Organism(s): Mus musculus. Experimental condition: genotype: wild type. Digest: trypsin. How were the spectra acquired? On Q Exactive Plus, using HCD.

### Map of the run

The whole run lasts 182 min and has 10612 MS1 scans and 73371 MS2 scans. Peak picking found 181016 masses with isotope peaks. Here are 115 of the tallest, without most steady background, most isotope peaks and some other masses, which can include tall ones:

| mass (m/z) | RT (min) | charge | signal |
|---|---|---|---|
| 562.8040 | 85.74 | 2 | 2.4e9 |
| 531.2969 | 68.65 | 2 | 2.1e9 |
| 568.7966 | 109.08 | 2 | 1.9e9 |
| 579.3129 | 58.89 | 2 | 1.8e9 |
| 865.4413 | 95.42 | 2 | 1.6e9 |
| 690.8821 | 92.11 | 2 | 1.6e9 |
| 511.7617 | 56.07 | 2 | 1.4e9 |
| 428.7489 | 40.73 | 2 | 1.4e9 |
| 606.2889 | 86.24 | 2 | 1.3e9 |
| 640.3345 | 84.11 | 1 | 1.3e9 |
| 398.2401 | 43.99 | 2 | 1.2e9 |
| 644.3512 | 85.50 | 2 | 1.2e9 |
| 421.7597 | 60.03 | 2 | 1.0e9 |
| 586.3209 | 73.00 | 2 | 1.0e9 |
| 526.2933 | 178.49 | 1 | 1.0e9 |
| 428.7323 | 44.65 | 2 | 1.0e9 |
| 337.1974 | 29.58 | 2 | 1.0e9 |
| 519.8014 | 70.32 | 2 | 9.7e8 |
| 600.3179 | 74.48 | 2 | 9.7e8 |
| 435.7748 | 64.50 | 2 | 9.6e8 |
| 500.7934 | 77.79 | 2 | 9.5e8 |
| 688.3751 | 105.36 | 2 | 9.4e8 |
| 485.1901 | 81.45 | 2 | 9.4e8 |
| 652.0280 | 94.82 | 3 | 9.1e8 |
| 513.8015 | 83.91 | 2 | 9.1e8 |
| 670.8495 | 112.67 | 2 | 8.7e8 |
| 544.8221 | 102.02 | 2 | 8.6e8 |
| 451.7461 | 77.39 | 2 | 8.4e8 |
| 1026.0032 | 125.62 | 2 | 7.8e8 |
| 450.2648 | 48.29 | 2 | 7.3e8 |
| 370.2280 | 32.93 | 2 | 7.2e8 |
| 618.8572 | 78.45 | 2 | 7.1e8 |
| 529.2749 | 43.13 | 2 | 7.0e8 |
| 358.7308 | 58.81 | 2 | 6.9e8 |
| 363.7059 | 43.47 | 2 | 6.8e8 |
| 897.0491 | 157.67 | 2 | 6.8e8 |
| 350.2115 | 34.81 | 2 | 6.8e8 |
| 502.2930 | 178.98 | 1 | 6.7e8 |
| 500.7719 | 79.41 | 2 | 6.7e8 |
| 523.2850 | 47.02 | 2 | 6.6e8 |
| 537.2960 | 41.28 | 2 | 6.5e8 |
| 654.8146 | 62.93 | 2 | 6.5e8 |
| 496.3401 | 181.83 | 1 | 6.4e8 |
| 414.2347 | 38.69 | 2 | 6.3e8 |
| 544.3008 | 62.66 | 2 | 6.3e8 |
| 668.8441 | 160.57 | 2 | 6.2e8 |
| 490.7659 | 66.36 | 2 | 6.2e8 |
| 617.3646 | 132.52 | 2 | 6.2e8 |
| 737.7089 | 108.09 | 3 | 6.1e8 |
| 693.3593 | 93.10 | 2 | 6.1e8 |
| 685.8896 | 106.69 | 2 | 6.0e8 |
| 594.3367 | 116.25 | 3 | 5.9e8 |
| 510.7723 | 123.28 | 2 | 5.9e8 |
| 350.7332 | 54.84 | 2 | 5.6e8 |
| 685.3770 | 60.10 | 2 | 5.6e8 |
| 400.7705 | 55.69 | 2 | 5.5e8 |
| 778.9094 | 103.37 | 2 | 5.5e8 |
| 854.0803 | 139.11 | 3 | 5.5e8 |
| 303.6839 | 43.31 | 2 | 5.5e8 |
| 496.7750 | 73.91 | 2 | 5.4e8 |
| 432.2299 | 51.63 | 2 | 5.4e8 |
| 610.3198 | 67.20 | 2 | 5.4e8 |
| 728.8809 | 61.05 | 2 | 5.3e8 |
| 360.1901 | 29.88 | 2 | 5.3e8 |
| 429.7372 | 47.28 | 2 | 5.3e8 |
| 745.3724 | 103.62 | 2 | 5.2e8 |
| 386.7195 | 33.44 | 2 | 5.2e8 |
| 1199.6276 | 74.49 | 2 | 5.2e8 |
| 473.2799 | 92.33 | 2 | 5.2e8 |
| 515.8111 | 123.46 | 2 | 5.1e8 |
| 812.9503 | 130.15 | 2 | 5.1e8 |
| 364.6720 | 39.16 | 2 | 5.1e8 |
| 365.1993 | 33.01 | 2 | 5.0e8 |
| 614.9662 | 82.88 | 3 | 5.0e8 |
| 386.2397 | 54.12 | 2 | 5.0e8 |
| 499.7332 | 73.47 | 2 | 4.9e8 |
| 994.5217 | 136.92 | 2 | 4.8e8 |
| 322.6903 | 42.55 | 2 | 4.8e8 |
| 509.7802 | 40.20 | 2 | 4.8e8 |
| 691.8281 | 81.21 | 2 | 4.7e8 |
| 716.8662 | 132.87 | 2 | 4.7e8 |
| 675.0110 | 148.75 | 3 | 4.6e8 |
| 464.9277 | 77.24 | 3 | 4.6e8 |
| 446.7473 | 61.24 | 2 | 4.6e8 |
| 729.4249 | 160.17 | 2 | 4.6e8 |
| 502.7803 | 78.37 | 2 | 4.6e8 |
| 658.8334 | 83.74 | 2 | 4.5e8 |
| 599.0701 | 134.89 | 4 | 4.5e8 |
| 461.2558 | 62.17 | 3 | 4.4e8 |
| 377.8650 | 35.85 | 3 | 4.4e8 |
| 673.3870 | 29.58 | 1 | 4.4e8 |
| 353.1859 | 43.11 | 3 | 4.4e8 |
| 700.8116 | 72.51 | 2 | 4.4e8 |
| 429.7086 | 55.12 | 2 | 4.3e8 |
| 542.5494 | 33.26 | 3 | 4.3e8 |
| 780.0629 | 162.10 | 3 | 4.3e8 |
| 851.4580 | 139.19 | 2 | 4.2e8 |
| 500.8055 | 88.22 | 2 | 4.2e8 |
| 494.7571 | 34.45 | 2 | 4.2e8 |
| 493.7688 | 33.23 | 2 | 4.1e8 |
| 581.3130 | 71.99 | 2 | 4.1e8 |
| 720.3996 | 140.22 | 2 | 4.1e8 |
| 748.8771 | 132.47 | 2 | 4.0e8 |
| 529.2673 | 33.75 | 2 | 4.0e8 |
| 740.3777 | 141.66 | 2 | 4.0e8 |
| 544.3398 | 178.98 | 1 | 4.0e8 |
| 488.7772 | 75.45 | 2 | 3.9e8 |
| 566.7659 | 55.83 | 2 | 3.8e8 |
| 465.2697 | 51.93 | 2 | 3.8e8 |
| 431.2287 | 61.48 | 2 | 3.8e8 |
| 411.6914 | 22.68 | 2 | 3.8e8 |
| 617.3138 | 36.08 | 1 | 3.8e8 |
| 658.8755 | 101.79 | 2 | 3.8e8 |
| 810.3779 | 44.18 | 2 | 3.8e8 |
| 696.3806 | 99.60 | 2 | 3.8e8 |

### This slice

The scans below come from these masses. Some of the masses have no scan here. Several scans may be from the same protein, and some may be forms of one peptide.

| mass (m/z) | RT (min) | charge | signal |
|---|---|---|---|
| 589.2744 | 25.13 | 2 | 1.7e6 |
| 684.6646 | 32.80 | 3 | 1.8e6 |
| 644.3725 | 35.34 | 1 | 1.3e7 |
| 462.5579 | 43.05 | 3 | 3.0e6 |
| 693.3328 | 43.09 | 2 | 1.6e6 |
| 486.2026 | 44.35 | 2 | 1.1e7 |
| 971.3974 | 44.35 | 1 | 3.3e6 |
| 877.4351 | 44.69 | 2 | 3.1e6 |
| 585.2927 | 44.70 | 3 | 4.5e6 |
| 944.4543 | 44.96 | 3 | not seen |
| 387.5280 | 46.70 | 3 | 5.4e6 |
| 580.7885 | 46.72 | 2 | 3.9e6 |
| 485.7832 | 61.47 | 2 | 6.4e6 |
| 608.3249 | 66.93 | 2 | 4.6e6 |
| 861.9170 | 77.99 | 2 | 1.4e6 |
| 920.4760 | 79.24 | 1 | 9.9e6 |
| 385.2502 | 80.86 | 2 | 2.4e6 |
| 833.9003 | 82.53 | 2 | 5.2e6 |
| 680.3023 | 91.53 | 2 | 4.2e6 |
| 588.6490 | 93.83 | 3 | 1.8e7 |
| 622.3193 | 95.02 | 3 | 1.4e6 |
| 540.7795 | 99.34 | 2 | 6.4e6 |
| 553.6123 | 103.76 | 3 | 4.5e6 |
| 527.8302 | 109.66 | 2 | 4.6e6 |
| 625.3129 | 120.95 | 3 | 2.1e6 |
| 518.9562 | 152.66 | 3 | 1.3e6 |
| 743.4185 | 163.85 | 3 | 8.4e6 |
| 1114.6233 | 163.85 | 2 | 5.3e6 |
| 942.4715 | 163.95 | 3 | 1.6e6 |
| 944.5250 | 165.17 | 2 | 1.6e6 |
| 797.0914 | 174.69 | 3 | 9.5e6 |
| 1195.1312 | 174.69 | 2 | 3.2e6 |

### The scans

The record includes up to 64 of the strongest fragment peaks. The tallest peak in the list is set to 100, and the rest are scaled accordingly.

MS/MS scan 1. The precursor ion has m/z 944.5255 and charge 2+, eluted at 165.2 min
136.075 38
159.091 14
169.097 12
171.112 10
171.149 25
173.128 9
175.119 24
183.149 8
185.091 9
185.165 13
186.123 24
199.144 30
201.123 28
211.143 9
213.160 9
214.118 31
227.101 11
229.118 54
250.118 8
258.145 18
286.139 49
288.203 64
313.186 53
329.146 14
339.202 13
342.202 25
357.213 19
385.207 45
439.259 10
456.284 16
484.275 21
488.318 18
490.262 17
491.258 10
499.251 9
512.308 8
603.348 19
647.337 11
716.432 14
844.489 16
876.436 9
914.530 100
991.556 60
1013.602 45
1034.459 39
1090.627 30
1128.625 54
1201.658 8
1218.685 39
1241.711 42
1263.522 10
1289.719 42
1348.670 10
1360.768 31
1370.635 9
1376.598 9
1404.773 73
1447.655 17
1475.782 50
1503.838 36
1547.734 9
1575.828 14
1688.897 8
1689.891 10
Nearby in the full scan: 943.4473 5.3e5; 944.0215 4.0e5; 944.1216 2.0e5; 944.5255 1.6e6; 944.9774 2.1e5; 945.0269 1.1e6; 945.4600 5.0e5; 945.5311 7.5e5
Labelled peaks: 136.075 = imm. Y, 175.119 = y1, 258.145 = a3, 286.139 = b3, 342.202 = int. DII, 357.213 = a4, 385.207 = b4, 456.284 = a5, 484.275 = b5, 488.318 = y4, 603.348 = y5, 647.337 = b6, 914.530 = y8, 1013.602 = y9, 1128.625 = y10, 1241.711 = y11, 1404.773 = y12, 1503.838 = y13
Interpretation: N(deam)GIVVYLDVPLTDIISR
Confidence: 95%
Not ruled out: none in contention

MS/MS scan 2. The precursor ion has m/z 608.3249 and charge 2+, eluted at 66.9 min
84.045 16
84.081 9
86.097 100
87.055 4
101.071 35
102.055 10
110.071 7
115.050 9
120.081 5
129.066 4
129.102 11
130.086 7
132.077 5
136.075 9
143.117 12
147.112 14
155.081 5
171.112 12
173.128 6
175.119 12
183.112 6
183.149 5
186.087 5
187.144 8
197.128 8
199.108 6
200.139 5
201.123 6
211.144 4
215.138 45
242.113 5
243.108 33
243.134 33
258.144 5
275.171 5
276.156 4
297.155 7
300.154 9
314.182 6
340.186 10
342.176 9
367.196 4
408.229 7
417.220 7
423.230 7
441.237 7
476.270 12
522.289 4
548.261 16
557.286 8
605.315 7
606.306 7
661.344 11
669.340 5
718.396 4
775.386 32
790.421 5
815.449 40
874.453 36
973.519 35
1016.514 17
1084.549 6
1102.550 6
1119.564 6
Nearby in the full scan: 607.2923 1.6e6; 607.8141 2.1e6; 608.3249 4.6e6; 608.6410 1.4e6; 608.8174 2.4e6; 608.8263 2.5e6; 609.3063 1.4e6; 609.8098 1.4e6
Labelled peaks: 84.045 = imm. E-H2O, 84.081 = imm. K-NH3, 86.097 = imm. L/I, 102.055 = imm. E, 129.102 = y1-H2O, 130.086 = y1-NH3, 147.112 = y1, 171.112 = int. TP-CO, 173.128 = int. TV-CO, 183.112 = int. TV-H2O, 183.149 = int. PL-CO, 199.108 = int. TP, 201.123 = int. TV, 211.144 = int. PL, 215.138 = a2, 243.134 = b2, 258.144 = y2-H2O, 276.156 = y2, 300.154 = b3, 340.186 = int. PLE, 408.229 = y7(2+), 441.237 = int. TPLE, 476.270 = y4, 605.315 = y5, 669.340 = int. PLETVQ(deam), 718.396 = y6, 815.449 = y7, 973.519 = y9, 1084.549 = y10-H2O, 1102.550 = y10
Interpretation: IEGTPLETVQ(deam)K
Confidence: 95%
Not ruled out: none in contention

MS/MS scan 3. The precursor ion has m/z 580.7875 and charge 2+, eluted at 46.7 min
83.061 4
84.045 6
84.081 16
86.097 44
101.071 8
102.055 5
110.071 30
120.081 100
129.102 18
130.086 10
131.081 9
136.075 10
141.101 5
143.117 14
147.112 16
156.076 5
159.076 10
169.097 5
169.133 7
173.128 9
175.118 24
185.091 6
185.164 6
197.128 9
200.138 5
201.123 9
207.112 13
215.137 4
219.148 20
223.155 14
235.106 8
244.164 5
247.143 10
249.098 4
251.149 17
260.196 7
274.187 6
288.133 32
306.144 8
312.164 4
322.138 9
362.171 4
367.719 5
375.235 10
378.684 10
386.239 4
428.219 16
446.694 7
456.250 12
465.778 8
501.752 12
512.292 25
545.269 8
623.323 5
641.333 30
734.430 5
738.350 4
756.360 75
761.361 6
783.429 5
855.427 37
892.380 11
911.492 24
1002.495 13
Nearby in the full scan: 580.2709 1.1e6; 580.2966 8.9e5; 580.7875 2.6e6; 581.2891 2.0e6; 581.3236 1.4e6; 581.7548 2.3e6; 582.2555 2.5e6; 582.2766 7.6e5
Labelled peaks: 84.045 = imm. E-H2O, 102.055 = imm. E, 110.071 = imm. H, 120.081 = imm. F, 131.081 = a2, 159.076 = b2, 173.128 = int. TV-CO, 175.118 = y1, 201.123 = int. TV, 207.112 = int. SF-CO, 219.148 = int. FV-CO, 235.106 = int. SF, 247.143 = int. FV, 274.187 = y2, 288.133 = b3-H2O, 306.144 = b3, 312.164 = y5-H2O(2+), 362.171 = int. FVD, 375.235 = y3, 378.684 = y6(2+), 428.219 = y7(2+), 501.752 = y8(2+), 512.292 = y4, 545.269 = y9(2+), 623.323 = y5-H2O, 641.333 = y5, 738.350 = y6-H2O, 756.360 = y6, 855.427 = y7, 1002.495 = y8
Interpretation: ASFVDEHTVR
Confidence: 99%
Not ruled out: none in contention

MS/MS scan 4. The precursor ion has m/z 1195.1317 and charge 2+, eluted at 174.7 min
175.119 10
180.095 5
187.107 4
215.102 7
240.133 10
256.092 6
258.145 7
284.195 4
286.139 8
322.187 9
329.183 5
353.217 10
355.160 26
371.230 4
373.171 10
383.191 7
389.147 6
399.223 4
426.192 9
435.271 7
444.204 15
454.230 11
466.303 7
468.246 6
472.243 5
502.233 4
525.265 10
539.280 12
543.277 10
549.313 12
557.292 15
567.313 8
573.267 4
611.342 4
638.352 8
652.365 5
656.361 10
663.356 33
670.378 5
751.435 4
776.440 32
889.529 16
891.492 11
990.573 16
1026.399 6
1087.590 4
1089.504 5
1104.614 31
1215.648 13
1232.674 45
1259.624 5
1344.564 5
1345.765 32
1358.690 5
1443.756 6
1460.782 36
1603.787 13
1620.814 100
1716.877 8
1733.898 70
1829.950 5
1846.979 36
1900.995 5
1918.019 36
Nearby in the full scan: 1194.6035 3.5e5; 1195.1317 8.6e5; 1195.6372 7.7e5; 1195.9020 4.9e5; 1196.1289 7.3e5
Labelled peaks: 175.119 = y1, 187.107 = a2, 215.102 = b2, 258.145 = a3, 284.195 = int. VAL, 286.139 = b3, 322.187 = y2, 329.183 = int. NTI, 355.160 = b4-H2O, 371.230 = int. SVAL, 373.171 = b4, 389.147 = int. LC(cam)D, 435.271 = y3, 454.230 = b5-H2O, 472.243 = b5, 502.233 = int. LLC(cam)D, 525.265 = b6-H2O, 543.277 = b6, 549.313 = y4, 638.352 = b7-H2O, 656.361 = b7, 663.356 = y5, 751.435 = b8-H2O, 776.440 = y6, 889.529 = y7, 990.573 = y8, 1087.590 = y9-NH3, 1104.614 = y9, 1215.648 = y10-NH3, 1232.674 = y10, 1345.765 = y11, 1443.756 = y12-NH3, 1460.782 = y12, 1603.787 = y13-NH3, 1620.814 = y13, 1716.877 = y14-NH3, 1733.898 = y14, 1829.950 = y15-NH3, 1846.979 = y15, 1900.995 = y16-NH3, 1918.019 = y16
Interpretation: VDASVALLC(cam)DIQNTIINNLFR
Confidence: 99%
Not ruled out: none in contention

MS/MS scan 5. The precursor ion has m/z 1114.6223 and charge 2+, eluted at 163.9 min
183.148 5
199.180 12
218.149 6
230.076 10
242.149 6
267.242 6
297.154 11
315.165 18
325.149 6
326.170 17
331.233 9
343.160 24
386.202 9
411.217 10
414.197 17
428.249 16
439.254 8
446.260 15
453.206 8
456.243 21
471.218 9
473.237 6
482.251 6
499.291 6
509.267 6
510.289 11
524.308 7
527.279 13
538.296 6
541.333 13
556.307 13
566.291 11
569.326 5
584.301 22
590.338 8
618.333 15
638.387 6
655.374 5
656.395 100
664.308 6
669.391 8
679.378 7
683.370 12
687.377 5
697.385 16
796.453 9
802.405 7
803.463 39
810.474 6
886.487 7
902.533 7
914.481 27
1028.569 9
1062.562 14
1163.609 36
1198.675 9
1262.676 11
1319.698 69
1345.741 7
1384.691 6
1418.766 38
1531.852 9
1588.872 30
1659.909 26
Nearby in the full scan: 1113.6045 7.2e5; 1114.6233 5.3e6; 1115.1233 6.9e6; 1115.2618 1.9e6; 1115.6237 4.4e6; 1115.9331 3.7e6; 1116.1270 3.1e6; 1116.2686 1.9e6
Labelled peaks: 199.180 = a2, 218.149 = y2, 230.076 = int. N(deam)GG, 242.149 = int. GIA, 326.170 = int. PID, 331.233 = y3, 343.160 = int. IN(deam)GG, 428.249 = y4-H2O, 439.254 = int. PIDL, 446.260 = y4, 456.243 = b5, 473.237 = int. FPID, 510.289 = int. PIDLA, 541.333 = y5-H2O, 569.326 = b6, 638.387 = y6-H2O, 656.395 = y6, 669.391 = a8, 679.378 = b8-H2O, 697.385 = b8, 803.463 = y7, 810.474 = b9, 902.533 = y8, 1062.562 = y9, 1163.609 = y10, 1262.676 = y11, 1319.698 = y12, 1418.766 = y13, 1531.852 = y14, 1588.872 = y15, 1659.909 = y16
Interpretation: LIN(deam)GGIAGLVGVTC(cam)VFPIDLAK
Confidence: 90%
Not ruled out: none in contention

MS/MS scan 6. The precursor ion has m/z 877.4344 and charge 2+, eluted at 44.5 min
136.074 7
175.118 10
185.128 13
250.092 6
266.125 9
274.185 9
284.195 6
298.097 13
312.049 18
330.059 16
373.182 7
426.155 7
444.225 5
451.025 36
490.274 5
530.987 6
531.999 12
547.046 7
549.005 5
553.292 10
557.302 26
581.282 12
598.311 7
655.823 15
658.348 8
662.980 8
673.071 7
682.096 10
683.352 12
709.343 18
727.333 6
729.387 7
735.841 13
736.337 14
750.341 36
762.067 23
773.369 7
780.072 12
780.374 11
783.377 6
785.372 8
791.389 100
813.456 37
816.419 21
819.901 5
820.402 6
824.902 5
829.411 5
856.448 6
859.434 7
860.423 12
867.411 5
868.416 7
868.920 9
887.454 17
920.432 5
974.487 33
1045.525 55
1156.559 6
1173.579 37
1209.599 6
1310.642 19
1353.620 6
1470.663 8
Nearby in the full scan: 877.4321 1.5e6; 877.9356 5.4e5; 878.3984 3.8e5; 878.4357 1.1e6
Labelled peaks: 185.128 = b2, 266.125 = int. HQ, 284.195 = b3, 298.097 = int. C(cam)H, 426.155 = int. C(cam)HQ, 444.225 = b4, 553.292 = a5, 557.302 = y5, 581.282 = b5, 655.823 = y13(2+), 658.348 = y6, 709.343 = b6, 729.387 = y7, 735.841 = y14(2+), 736.337 = y14(2+) iso1, 780.374 = b7, 785.372 = y15(2+), 816.419 = y8, 819.901 = b16(2+), 820.402 = b16(2+) iso1, 867.411 = b8, 868.920 = precursor-NH3(2+), 887.454 = y9, 920.432 = b9-H2O, 974.487 = y10, 1045.525 = y11, 1156.559 = y12-NH3, 1173.579 = y12, 1310.642 = y13, 1470.663 = y14
Interpretation: LAVC(cam)HQASASATPTSRP
Confidence: 99%
Not ruled out: none in contention

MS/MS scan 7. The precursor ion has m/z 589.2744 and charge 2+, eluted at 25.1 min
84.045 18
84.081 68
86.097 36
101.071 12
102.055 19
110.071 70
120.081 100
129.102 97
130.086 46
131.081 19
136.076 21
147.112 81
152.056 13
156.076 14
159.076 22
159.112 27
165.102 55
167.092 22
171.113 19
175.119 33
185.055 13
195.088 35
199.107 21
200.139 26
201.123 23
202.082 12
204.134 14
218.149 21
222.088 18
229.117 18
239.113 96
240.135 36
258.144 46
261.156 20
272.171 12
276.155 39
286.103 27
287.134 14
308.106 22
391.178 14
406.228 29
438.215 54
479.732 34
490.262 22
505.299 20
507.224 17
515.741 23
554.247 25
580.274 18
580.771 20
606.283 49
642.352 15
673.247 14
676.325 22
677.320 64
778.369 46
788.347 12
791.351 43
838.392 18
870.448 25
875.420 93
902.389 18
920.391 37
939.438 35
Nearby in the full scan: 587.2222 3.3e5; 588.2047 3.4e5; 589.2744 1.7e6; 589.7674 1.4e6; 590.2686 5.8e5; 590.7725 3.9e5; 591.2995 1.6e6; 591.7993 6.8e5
Labelled peaks: 84.081 = imm. K-NH3, 110.071 = imm. H, 120.081 = imm. F, 129.102 = y1-H2O, 130.086 = y1-NH3, 147.112 = y1, 200.139 = y2-H2O, 201.123 = y2-NH3, 218.149 = y2, 308.106 = b2, 406.228 = y4, 505.299 = y5, 507.224 = b9-H2O(2+), 515.741 = y9(2+), 580.274 = precursor-H2O(2+), 580.771 = precursor-NH3(2+), 642.352 = y6, 673.247 = b5, 870.448 = y8
Interpretation: FC(cam)NNHVSTAK
Confidence: 99%
Not ruled out: none in contention
Apparently also in the isolation window: DSTPTASESQR/2 at m/z 589.77, with 175.119 = y1, 606.283 = y5, 677.320 = y6, 778.369 = y7, 875.420 = y8

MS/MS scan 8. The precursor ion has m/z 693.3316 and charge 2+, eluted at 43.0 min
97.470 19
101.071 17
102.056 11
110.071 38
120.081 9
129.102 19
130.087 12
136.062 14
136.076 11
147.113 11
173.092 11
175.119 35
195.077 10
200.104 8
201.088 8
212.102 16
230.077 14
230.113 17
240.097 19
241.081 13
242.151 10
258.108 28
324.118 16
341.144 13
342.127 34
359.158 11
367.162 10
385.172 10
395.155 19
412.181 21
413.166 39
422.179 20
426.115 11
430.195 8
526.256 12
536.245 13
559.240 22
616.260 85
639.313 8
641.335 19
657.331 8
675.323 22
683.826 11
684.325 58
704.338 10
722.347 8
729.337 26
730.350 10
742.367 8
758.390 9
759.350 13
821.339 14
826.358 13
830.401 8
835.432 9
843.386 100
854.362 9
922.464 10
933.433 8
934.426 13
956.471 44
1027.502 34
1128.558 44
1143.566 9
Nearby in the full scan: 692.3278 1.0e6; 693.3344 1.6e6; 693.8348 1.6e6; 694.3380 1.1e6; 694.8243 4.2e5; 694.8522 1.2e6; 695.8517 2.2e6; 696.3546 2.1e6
Labelled peaks: 101.071 = a1, 102.056 = imm. E, 110.071 = imm. H, 173.092 = int. TA, 175.119 = y1, 230.113 = a2, 240.097 = b2-H2O, 241.081 = b2-NH3, 258.108 = b2, 341.144 = b3-H2O, 342.127 = b3-NH3, 359.158 = b3, 412.181 = b4-H2O, 413.166 = b4-NH3, 422.179 = y3, 430.195 = b4, 526.256 = b10(2+), 559.240 = y4, 616.260 = y5, 639.313 = b6-H2O, 657.331 = b6, 684.325 = precursor-H2O(2+), 729.337 = y6, 826.358 = y7-NH3, 843.386 = y7, 956.471 = y8, 1027.502 = y9, 1128.558 = y10
Interpretation: QETAINIGHSC(cam)R
Confidence: 99%
Not ruled out: none in contention

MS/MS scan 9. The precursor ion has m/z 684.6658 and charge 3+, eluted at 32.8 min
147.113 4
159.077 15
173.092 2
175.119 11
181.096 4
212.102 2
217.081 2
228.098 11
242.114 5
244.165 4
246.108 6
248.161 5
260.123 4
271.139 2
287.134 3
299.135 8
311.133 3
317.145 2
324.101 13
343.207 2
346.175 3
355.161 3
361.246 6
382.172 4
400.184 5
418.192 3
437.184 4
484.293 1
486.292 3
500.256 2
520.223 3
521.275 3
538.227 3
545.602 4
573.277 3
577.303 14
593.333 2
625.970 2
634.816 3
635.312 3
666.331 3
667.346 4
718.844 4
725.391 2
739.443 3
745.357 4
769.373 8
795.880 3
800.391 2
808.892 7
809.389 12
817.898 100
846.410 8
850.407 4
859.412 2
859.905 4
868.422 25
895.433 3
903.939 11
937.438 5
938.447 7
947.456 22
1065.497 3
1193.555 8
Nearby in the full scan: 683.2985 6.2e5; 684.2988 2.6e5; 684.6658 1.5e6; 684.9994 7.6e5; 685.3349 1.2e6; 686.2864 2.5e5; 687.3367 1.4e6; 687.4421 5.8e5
Labelled peaks: 159.077 = b2, 173.092 = int. AT, 175.119 = y1, 228.098 = b3-H2O, 242.114 = int. SAT-H2O, 246.108 = b3, 260.123 = int. SAT, 299.135 = b4-H2O, 317.145 = b4, 400.184 = b5-H2O, 418.192 = b5, 500.256 = y4, 666.331 = y12-H2O(2+), 718.844 = y13(2+), 745.357 = y7, 769.373 = y14(2+), 808.892 = y15-H2O(2+), 809.389 = y15-NH3(2+), 817.898 = y15(2+), 846.410 = y8, 859.905 = y16-NH3(2+), 868.422 = y16(2+), 895.433 = y17-NH3(2+), 903.939 = y17(2+), 938.447 = y18-H2O(2+), 947.456 = y18(2+), 1193.555 = y11
Interpretation: SASATPTSRPYSTGSTSTHR
Confidence: 99%
Not ruled out: none in contention

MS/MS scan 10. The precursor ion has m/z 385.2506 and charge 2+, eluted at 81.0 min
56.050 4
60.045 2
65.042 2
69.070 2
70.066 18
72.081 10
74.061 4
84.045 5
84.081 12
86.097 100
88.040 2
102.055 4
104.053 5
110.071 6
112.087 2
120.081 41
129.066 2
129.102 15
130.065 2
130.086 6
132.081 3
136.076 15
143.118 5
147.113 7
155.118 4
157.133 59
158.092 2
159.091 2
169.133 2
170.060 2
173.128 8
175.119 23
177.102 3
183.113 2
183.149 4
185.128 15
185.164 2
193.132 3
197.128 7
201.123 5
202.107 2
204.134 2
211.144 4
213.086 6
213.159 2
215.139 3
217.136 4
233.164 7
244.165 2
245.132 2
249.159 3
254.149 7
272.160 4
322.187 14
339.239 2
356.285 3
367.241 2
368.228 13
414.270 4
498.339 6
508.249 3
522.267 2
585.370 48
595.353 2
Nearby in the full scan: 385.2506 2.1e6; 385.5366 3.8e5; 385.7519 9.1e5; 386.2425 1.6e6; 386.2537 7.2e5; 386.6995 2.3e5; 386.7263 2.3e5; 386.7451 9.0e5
Labelled peaks: 60.045 = imm. S, 70.066 = imm. P, 86.097 = imm. L/I, 112.087 = imm. R-NH3, 157.133 = a2, 158.092 = y1-NH3, 173.128 = int. LS-CO, 175.119 = y1, 183.113 = int. LS-H2O, 183.149 = int. IP-CO, 185.128 = b2, 201.123 = int. LS, 211.144 = int. IP, 244.165 = a3, 254.149 = b3-H2O, 272.160 = b3, 368.228 = y3-NH3, 498.339 = y4, 585.370 = y5
Interpretation: ALSIPLR
Confidence: 65%
Not ruled out: another sequence or form - 35%

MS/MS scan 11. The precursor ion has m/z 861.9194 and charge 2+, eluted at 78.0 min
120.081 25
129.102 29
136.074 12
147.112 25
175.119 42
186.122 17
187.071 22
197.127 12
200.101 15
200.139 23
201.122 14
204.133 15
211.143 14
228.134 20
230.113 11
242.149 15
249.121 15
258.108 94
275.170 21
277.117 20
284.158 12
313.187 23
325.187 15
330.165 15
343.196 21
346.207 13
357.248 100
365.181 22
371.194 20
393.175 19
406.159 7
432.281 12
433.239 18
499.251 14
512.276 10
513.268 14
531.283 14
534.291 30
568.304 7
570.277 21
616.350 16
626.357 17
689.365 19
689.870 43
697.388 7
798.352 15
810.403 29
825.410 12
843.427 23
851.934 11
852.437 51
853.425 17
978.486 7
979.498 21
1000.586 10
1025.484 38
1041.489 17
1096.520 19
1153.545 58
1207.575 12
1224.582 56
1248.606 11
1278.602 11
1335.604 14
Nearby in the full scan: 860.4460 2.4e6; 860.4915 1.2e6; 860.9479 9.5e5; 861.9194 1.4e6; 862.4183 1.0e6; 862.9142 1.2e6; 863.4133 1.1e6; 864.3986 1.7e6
Labelled peaks: none made
Interpretation: none found

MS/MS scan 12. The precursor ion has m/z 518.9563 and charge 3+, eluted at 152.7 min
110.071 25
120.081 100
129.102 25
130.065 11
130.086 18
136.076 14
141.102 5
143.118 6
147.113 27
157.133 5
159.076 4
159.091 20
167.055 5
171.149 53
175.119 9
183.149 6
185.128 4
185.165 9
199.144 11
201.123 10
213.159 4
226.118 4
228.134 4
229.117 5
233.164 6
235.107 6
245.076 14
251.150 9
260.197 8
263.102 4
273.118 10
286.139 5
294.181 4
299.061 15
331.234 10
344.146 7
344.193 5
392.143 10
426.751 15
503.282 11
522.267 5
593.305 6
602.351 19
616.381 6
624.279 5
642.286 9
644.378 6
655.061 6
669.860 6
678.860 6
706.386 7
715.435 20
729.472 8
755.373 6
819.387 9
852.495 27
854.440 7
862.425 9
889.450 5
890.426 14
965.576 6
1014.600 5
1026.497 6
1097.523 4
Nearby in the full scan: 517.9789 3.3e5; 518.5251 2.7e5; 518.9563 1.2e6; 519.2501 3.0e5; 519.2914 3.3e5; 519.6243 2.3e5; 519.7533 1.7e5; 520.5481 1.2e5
Labelled peaks: 110.071 = imm. H, 120.081 = imm. F, 129.102 = y1-H2O, 130.086 = y1-NH3, 147.113 = y1, 157.133 = int. AL-CO, 171.149 = a2, 185.128 = int. AL, 185.165 = int. LV-CO, 199.144 = b2, 201.123 = int. VE-CO, 213.159 = int. LV, 229.117 = int. VE, 235.107 = int. DF-CO, 245.076 = int. ED, 251.150 = int. IH, 260.197 = y2, 263.102 = int. DF, 331.234 = y3, 344.146 = int. VED, 392.143 = int. EDF, 426.751 = y8(2+), 503.282 = y5, 602.351 = y6, 669.860 = y12-H2O(2+), 678.860 = y12(2+), 715.435 = y7, 852.495 = y8, 965.576 = y9
Interpretation: VVEDFIHLVGDALK
Confidence: 99%
Not ruled out: none in contention

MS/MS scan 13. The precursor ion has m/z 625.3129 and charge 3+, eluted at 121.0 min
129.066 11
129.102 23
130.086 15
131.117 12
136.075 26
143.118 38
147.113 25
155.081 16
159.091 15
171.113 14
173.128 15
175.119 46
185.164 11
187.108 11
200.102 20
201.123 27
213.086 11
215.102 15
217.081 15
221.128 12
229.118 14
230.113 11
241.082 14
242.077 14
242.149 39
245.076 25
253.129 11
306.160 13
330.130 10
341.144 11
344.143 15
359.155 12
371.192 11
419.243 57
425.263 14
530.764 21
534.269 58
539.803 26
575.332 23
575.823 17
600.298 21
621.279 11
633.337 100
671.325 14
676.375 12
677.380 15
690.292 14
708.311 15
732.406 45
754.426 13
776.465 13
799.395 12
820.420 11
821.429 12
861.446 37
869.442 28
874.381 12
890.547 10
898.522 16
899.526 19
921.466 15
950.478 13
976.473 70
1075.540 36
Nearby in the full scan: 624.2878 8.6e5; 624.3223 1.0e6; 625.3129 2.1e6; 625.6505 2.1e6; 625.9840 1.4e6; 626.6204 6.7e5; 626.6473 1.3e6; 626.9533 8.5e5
Labelled peaks: 175.119 = y1, 187.108 = int. VD-CO, 200.102 = int. QA, 201.123 = int. EV-CO, 215.102 = int. VD, 217.081 = int. DE-CO, 229.118 = int. EV, 230.113 = int. TQ, 242.149 = b2, 245.076 = int. DE, 306.160 = y2, 341.144 = int. QQ(deam)T-H2O, 344.143 = int. VDE, 359.155 = int. QQ(deam)T, 371.192 = b3, 419.243 = y3, 534.269 = y4, 600.298 = b5, 633.337 = y5, 732.406 = y6, 799.395 = b7, 861.446 = y7, 976.473 = y8, 1075.540 = y9
Interpretation: LQQ(deam)TQAQVDEVVDIMR
Confidence: 90%
Not ruled out: none in contention

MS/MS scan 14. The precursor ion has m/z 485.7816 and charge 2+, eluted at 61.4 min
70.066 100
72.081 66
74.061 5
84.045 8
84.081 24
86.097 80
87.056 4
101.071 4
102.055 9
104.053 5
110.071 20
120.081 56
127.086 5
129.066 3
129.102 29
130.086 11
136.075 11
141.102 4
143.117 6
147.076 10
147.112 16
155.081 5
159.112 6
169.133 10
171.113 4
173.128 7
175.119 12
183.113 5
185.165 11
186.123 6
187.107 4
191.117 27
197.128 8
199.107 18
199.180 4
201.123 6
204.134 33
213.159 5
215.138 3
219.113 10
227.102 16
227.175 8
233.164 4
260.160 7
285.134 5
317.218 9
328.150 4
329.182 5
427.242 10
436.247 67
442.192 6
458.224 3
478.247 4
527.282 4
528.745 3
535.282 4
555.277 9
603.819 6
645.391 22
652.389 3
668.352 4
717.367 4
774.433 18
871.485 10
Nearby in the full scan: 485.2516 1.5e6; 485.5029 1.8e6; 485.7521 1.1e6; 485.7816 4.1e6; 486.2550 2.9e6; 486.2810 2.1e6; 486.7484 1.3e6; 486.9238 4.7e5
Labelled peaks: 70.066 = imm. P, 72.081 = imm. V, 74.061 = imm. T, 84.045 = imm. E-H2O, 84.081 = imm. K-NH3, 86.097 = imm. L/I, 87.056 = imm. N, 102.055 = imm. E, 129.102 = y1-H2O, 130.086 = y1-NH3, 143.117 = int. LG-CO, 147.112 = y1, 169.133 = a2, 171.113 = int. LG, 186.123 = y2-H2O, 187.107 = y2-NH3, 197.128 = b2, 199.107 = int. PE-CO, 199.180 = int. IL-CO, 204.134 = y2, 227.102 = int. PE, 227.175 = int. IL, 317.218 = y3, 328.150 = int. PET, 329.182 = int. TNI, 427.242 = y8-H2O(2+), 436.247 = y8(2+), 442.192 = int. PETN, 458.224 = int. ETNI, 555.277 = int. PETNI, 645.391 = y6, 774.433 = y7, 871.485 = y8
Interpretation: VPETNILGK
Confidence: 99%
Not ruled out: none in contention

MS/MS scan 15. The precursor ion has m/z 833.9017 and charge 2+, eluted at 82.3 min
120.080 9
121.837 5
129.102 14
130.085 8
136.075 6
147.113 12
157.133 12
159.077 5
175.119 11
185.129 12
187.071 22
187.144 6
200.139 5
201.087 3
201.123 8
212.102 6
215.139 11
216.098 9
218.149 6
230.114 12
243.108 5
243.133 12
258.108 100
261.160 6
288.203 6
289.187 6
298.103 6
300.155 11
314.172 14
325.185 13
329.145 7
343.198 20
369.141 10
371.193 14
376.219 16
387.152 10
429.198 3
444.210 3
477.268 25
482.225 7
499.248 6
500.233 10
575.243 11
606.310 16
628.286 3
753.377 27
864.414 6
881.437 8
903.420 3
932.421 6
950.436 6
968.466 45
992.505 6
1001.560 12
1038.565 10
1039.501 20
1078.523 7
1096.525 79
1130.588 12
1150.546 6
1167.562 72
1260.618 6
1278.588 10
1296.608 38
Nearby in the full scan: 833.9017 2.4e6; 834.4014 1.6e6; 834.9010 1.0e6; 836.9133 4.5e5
Labelled peaks: 120.080 = imm. F, 129.102 = y1-H2O, 130.085 = y1-NH3, 147.113 = y1, 157.133 = int. AL-CO, 159.077 = a2, 185.129 = int. AL, 187.071 = b2, 200.139 = y2-H2O, 201.087 = int. Q(deam)A, 201.123 = y2-NH3, 215.139 = int. LQ(deam)-CO, 216.098 = int. SQ, 218.149 = y2, 230.114 = a3, 243.133 = int. LQ(deam), 258.108 = b3, 289.187 = y3, 300.155 = int. DAL, 314.172 = int. ALQ(deam), 329.145 = int. Q(deam)AGA, 343.198 = a4, 371.193 = b4, 376.219 = y4, 429.198 = int. DALQ(deam), 477.268 = y5, 482.225 = b5-H2O, 500.233 = b5, 606.310 = y6, 628.286 = b7, 753.377 = y7, 864.414 = y8-NH3, 881.437 = y8, 968.466 = y9, 1039.501 = y10, 1078.523 = y11-H2O, 1096.525 = y11, 1150.546 = y12-NH3, 1167.562 = y12, 1278.588 = y13-H2O, 1296.608 = y13
Interpretation: ADALQ(deam)AGASQFETSAAK
Confidence: 99%
Not ruled out: none in contention

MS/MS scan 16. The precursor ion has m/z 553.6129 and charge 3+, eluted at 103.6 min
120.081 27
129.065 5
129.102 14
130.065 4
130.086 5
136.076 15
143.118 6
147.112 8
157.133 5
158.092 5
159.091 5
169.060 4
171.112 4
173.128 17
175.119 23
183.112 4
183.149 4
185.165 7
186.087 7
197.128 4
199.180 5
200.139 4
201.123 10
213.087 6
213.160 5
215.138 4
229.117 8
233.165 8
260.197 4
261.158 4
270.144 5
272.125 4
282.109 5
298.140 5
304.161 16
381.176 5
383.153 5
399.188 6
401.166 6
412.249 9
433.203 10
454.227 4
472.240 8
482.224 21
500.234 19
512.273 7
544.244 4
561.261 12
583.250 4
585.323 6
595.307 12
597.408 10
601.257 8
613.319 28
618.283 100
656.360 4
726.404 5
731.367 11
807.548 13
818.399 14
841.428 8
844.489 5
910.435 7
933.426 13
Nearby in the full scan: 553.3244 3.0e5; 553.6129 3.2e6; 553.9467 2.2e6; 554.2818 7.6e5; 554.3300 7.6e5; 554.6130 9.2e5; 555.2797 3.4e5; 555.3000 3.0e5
Labelled peaks: 158.092 = y1-NH3, 171.112 = a2, 173.128 = int. SL-CO, 175.119 = y1, 183.112 = int. SL-H2O, 185.165 = int. VI-CO, 186.087 = int. GQ, 201.123 = int. SL, 213.087 = int. PD, 213.160 = int. VI, 229.117 = int. ID, 304.161 = y2, 383.153 = b4-H2O, 399.188 = int. PDSV, 401.166 = b4, 433.203 = y3, 472.240 = a5, 482.224 = b5-H2O, 500.234 = b5, 512.273 = int. PDSVI, 561.261 = y4, 585.323 = a6, 595.307 = b6-H2O, 601.257 = y5-NH3, 613.319 = b6, 618.283 = y5, 726.404 = b7, 731.367 = y6, 818.399 = y7, 841.428 = b8, 933.426 = y8
Interpretation: TPDSVIIDSLGQEER
Confidence: 99%
Not ruled out: none in contention

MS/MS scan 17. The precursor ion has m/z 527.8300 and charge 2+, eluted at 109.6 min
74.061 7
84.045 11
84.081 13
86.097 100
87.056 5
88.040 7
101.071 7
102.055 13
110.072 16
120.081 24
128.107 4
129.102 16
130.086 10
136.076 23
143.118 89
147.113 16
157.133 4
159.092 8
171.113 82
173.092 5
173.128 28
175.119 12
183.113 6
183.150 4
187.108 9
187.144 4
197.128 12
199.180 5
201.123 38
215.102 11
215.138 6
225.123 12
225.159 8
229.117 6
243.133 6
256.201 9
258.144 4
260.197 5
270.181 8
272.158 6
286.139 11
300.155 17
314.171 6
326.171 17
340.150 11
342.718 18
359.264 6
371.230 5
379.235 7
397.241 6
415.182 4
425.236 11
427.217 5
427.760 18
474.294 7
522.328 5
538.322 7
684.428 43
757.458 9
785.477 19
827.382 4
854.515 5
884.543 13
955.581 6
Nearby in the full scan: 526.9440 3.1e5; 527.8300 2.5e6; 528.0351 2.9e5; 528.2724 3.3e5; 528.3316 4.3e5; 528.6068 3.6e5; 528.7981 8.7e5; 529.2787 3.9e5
Labelled peaks: 74.061 = imm. T, 84.081 = imm. K-NH3, 86.097 = imm. L/I, 88.040 = imm. D, 129.102 = y1-H2O, 130.086 = y1-NH3, 143.118 = a2, 147.113 = y1, 171.113 = b2, 173.128 = int. VT-CO, 183.113 = int. VT-H2O, 187.108 = int. DV-CO, 201.123 = int. VT, 215.102 = int. DV, 229.117 = int. LD, 260.197 = y2, 270.181 = b3, 272.158 = int. AVT, 326.171 = int. PLD, 342.718 = y6(2+), 359.264 = y3, 371.230 = b4, 425.236 = int. PLDV, 427.217 = int. TPLD, 474.294 = y4, 538.322 = int. PLDVL, 684.428 = y6, 785.477 = y7, 884.543 = y8, 955.581 = y9
Interpretation: VAVTPLDVLK
Confidence: 99%
Not ruled out: none in contention

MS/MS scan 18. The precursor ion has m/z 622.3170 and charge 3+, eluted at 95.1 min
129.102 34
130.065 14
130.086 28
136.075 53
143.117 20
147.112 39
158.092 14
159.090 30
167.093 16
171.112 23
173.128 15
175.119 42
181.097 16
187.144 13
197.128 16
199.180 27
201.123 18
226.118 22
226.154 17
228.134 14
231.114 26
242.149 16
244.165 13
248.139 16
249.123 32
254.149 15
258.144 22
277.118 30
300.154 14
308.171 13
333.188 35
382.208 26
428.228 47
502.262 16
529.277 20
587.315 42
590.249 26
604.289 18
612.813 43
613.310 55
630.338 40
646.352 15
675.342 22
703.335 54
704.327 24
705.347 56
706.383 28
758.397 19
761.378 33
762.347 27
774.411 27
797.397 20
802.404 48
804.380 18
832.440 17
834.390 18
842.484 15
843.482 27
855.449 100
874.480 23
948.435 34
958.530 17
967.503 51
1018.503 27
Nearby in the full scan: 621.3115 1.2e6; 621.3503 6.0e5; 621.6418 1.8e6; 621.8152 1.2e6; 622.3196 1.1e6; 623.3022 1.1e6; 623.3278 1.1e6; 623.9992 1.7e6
Labelled peaks: 158.092 = y1-NH3, 175.119 = y1, 333.188 = y3, 590.249 = b5, 675.342 = a6, 703.335 = b6, 705.347 = y7, 774.411 = a7, 802.404 = b7, 834.390 = y8, 948.435 = y9
Interpretation: RNMGMIVINEGSLDGTR picked at isotope +2
Confidence: 99%
Not ruled out: none in contention

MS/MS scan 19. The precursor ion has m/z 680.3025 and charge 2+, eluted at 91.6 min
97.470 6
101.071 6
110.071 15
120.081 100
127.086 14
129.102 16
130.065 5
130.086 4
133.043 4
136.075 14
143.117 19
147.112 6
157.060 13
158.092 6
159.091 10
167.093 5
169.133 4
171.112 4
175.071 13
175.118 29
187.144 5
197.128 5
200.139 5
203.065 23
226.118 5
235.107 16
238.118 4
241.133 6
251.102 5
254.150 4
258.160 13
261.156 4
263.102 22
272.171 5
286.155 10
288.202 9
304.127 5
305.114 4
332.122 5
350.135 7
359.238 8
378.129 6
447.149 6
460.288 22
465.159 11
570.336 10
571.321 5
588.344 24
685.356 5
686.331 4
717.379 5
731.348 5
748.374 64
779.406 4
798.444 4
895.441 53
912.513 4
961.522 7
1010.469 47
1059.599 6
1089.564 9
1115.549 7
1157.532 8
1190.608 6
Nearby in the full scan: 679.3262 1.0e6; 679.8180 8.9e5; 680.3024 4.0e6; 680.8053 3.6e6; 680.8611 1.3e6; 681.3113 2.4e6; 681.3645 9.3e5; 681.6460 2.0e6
Labelled peaks: 101.071 = imm. Q, 120.081 = imm. F, 133.043 = imm. C(cam), 158.092 = y1-NH3, 175.071 = a2, 175.118 = y1, 203.065 = b2, 235.107 = int. DF-CO, 263.102 = int. DF, 288.202 = y2, 332.122 = b3-H2O, 350.135 = b3, 359.238 = y3, 378.129 = int. DFD, 447.149 = b4-H2O, 460.288 = y4, 465.159 = b4, 570.336 = y5-H2O, 571.321 = y5-NH3, 588.344 = y5, 731.348 = y6-NH3, 748.374 = y6, 895.441 = y7, 1010.469 = y8, 1157.532 = y9
Interpretation: SDFDFC(cam)QTAIR
Confidence: 99%
Not ruled out: none in contention

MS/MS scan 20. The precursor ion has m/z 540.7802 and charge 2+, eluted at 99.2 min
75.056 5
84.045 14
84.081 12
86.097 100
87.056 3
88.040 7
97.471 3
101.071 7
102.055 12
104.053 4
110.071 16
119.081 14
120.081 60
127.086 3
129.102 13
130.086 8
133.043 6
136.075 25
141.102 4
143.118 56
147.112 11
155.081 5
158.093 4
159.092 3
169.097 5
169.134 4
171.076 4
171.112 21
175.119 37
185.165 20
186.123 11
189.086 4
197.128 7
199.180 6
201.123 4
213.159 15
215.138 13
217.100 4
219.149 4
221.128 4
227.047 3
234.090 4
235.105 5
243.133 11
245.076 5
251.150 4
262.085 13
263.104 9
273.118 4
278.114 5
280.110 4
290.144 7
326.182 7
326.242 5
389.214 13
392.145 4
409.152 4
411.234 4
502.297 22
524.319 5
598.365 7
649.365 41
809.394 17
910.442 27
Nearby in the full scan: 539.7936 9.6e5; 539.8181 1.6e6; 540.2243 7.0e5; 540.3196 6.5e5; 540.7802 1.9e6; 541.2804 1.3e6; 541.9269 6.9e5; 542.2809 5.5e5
Labelled peaks: 86.097 = imm. L/I, 88.040 = imm. D, 120.081 = imm. F, 133.043 = imm. C(cam), 143.118 = a2, 158.093 = y1-NH3, 171.112 = b2, 175.119 = y1, 185.165 = int. LV-CO, 197.128 = int. IT-H2O, 213.159 = int. LV, 215.138 = int. IT, 234.090 = int. TC(cam)-CO, 262.085 = int. TC(cam), 273.118 = y2-NH3, 290.144 = y2, 389.214 = y3, 409.152 = int. TC(cam)F, 502.297 = y4, 649.365 = y5, 809.394 = y6, 910.442 = y7
Interpretation: GITC(cam)FLVDR
Confidence: 99%
Not ruled out: none in contention

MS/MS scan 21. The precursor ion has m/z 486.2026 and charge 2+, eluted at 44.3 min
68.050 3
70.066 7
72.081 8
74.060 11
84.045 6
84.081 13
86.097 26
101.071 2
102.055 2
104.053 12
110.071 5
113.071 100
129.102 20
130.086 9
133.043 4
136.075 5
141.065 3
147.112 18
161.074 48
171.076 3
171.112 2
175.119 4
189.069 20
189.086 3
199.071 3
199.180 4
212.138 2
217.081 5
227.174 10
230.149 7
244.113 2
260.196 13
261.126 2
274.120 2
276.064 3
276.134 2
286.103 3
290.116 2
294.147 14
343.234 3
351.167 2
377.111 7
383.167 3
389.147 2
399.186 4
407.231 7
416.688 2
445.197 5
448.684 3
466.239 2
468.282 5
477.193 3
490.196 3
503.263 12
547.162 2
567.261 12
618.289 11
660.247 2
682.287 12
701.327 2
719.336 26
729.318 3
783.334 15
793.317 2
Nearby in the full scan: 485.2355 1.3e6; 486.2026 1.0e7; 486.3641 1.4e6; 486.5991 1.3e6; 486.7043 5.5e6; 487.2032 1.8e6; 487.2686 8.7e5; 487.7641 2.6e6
Labelled peaks: 74.060 = imm. T, 84.081 = imm. K-NH3, 86.097 = imm. L/I, 104.053 = imm. M, 129.102 = y1-H2O, 130.086 = y1-NH3, 133.043 = imm. C(cam), 147.112 = y1, 161.074 = a2, 189.069 = b2, 230.149 = y2-CH4SO, 276.134 = y2-H2O, 290.116 = b3, 294.147 = y2, 343.234 = y3-CH4SO, 377.111 = int. TDC(cam), 383.167 = y6-H2O(2+), 389.147 = int. DC(cam)L, 407.231 = y3, 448.684 = y7-H2O(2+), 477.193 = precursor-H2O(2+), 490.196 = int. TDC(cam)L, 503.263 = y4-CH4SO, 547.162 = b5-H2O, 567.261 = y4, 618.289 = y5-CH4SO, 660.247 = b6-H2O, 682.287 = y5, 719.336 = y6-CH4SO, 783.334 = y6
Interpretation: GMTDC(cam)LM(ox)K
Confidence: 99%
Not ruled out: none in contention

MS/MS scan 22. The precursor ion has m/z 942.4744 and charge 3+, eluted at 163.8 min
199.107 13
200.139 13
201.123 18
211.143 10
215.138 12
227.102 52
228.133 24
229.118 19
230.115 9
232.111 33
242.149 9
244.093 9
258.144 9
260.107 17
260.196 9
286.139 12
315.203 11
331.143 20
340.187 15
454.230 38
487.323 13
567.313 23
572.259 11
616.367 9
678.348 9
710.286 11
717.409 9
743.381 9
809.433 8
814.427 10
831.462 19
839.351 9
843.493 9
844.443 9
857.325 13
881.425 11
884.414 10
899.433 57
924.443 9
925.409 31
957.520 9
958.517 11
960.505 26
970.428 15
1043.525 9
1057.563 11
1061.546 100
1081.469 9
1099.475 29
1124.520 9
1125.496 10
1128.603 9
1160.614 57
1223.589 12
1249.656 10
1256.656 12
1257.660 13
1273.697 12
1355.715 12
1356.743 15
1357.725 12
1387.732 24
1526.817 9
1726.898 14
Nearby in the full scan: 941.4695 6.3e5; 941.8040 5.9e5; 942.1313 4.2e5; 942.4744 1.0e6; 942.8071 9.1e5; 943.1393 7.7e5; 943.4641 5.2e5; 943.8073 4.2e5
Labelled peaks: 199.107 = int. EP-CO, 200.139 = int. IN-CO, 201.123 = int. VT, 227.102 = int. EP, 228.133 = int. IN, 232.111 = a2, 244.093 = int. EN, 258.144 = int. VAS, 260.107 = b2, 260.196 = y2, 331.143 = b3, 340.187 = int. LEP, 454.230 = int. PEIN, 487.323 = y4, 567.313 = int. PEINL, 616.367 = y5, 710.286 = b6, 717.409 = y6, 814.427 = y7-NH3, 831.462 = y7, 839.351 = b7-H2O, 960.505 = y8, 970.428 = b8, 1043.525 = y9-H2O, 1061.546 = y9, 1081.469 = b9-H2O, 1099.475 = b9, 1160.614 = y10, 1256.656 = y11-NH3, 1257.660 = y11-NH3 iso1, 1273.697 = y11, 1387.732 = y12, 1726.898 = y15
Interpretation: C(cam)VASEYFLEPEINLVTENTENILK
Confidence: 90%
Not ruled out: none in contention

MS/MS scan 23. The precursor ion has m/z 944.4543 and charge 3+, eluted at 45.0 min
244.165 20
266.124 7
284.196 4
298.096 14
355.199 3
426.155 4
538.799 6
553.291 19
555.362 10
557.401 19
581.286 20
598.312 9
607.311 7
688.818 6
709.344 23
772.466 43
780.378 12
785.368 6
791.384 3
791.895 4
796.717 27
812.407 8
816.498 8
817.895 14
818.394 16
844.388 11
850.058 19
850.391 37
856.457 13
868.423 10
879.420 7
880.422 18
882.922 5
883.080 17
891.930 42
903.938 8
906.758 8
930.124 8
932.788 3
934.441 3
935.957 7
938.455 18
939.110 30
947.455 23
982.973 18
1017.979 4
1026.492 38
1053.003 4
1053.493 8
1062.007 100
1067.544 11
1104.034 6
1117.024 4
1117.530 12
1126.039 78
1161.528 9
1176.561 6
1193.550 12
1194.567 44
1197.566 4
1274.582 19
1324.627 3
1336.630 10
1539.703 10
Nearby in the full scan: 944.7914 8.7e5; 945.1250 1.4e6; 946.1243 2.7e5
Against scan 9, this peptide measures about 779.37 Da heavier. The peaks in common include scan 9's y11, y15(2+), y17(2+) and y18(2+). Shifted by that mass: that scan's b2 to 938.455 (b9 here), b5 to 1197.566 (b12 here).
Labelled peaks: 266.124 = int. HQ, 284.196 = b3, 298.096 = int. C(cam)H, 426.155 = int. C(cam)HQ, 553.291 = a5, 581.286 = b5, 709.344 = b6, 780.378 = b7, 817.895 = y15(2+), 818.394 = y15(2+) iso1, 850.058 = y24(3+), 850.391 = b8-NH3, 868.423 = b17(2+), 883.080 = y25(3+), 903.938 = y17(2+), 906.758 = y26(3+), 938.455 = b9, 947.455 = y18(2+), 982.973 = y19(2+), 1017.979 = y20-NH3(2+), 1026.492 = y20(2+), 1053.003 = y21-H2O(2+), 1053.493 = y21-NH3(2+), 1062.007 = y21(2+), 1117.024 = y22-H2O(2+), 1117.530 = y22-NH3(2+), 1126.039 = y22(2+), 1193.550 = y11, 1194.567 = y23(2+), 1197.566 = b12, 1274.582 = y24(2+)
Interpretation: LAVC(cam)HQASASATPTSRPYSTGSTSTHR
Confidence: 90%
Not ruled out: none in contention

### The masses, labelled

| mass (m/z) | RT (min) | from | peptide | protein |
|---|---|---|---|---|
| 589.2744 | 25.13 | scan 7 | FC(cam)NNHVSTAK | Atp8a1 |
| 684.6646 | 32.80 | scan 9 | SASATPTSRPYSTGSTSTHR | Slc25a18 |
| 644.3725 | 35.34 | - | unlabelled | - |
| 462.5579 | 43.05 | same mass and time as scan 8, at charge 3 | QETAINIGHSC(cam)R | Atp8a1 |
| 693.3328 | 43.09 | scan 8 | QETAINIGHSC(cam)R | Atp8a1 |
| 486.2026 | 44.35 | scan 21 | GMTDC(cam)LM(ox)K | Slc25a18 |
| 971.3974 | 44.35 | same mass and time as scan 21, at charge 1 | GMTDC(cam)LM(ox)K | Slc25a18 |
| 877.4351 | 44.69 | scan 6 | LAVC(cam)HQASASATPTSRP | Slc25a18 |
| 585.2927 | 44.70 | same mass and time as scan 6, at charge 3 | LAVC(cam)HQASASATPTSRP | Slc25a18 |
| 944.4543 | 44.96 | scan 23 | LAVC(cam)HQASASATPTSRPYSTGSTSTHR | Slc25a18 |
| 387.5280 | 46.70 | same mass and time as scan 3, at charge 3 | ASFVDEHTVR | Txnrd2 |
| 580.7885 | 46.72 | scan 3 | ASFVDEHTVR | Txnrd2 |
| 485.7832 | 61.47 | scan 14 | VPETNILGK | Acadsb |
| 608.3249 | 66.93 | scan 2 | IEGTPLETVQ(deam)K | Ndufb3 |
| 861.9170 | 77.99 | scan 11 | unlabelled | - |
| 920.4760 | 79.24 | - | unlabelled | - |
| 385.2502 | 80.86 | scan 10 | ALSIPLR (uncertain) | Endod1, if the peptide is right |
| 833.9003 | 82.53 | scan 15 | ADALQ(deam)AGASQFETSAAK | Vamp2 (or a close relative) |
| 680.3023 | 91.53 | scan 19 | SDFDFC(cam)QTAIR | Thnsl1 |
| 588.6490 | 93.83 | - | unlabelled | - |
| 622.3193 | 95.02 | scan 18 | RNMGMIVINEGSLDGTR picked at isotope +2 | Atp8a1 |
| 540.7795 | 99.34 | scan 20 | GITC(cam)FLVDR | Acadsb |
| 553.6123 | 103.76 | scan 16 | TPDSVIIDSLGQEER | Atp8a1 |
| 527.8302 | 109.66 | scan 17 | VAVTPLDVLK | Slc25a18 |
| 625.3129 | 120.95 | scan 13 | LQQ(deam)TQAQVDEVVDIMR | Vamp2 |
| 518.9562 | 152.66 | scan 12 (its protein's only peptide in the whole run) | VVEDFIHLVGDALK | Adgrb2 (rests on one peptide) |
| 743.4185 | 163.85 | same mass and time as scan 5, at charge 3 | LIN(deam)GGIAGLVGVTC(cam)VFPIDLAK | Slc25a18 |
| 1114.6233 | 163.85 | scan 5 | LIN(deam)GGIAGLVGVTC(cam)VFPIDLAK | Slc25a18 |
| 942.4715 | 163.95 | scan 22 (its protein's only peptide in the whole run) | C(cam)VASEYFLEPEINLVTENTENILK | Cacng7 (rests on one peptide) |
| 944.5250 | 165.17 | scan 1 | N(deam)GIVVYLDVPLTDIISR | Thnsl1 |
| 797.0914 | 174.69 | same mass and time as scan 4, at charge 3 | VDASVALLC(cam)DIQNTIINNLFR | Acadsb |
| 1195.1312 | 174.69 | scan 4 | VDASVALLC(cam)DIQNTIINNLFR | Acadsb |

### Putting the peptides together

- Scans 1 and 19: 2 peptides of Threonine synthase-like 1 (Thnsl1, Q8BH55). These scans cover residues 148-164 and 435-445 of its 747 residues.
- Scans 4, 14 and 20: 3 peptides of Short/branched chain specific acyl-CoA dehydrogenase, mitochondrial (Acadsb, Q9DBL1). These scans cover residues 131-151, 231-239 and 270-278 of its 432 residues.
- Scans 5, 6, 9, 17, 21 and 23: 6 peptides of Mitochondrial glutamate carrier 2 (Slc25a18, Q9DB41). These scans cover residues 17-38, 52-59, 141-167 and 242-251 of its 320 residues.
- Scans 7, 8, 16 and 18: 4 peptides of Phospholipid-transporting ATPase IA (Atp8a1, P70704). These scans cover residues 49-58, 526-540, 689-700 and 704-720 of its 1164 residues.
- Scans 13 and 15: 2 peptides of Vesicle-associated membrane protein 2 (Vamp2, P63044). These scans cover residues 32-47 and 67-83 of its 116 residues. 1 of the peptides could also come from a close relative.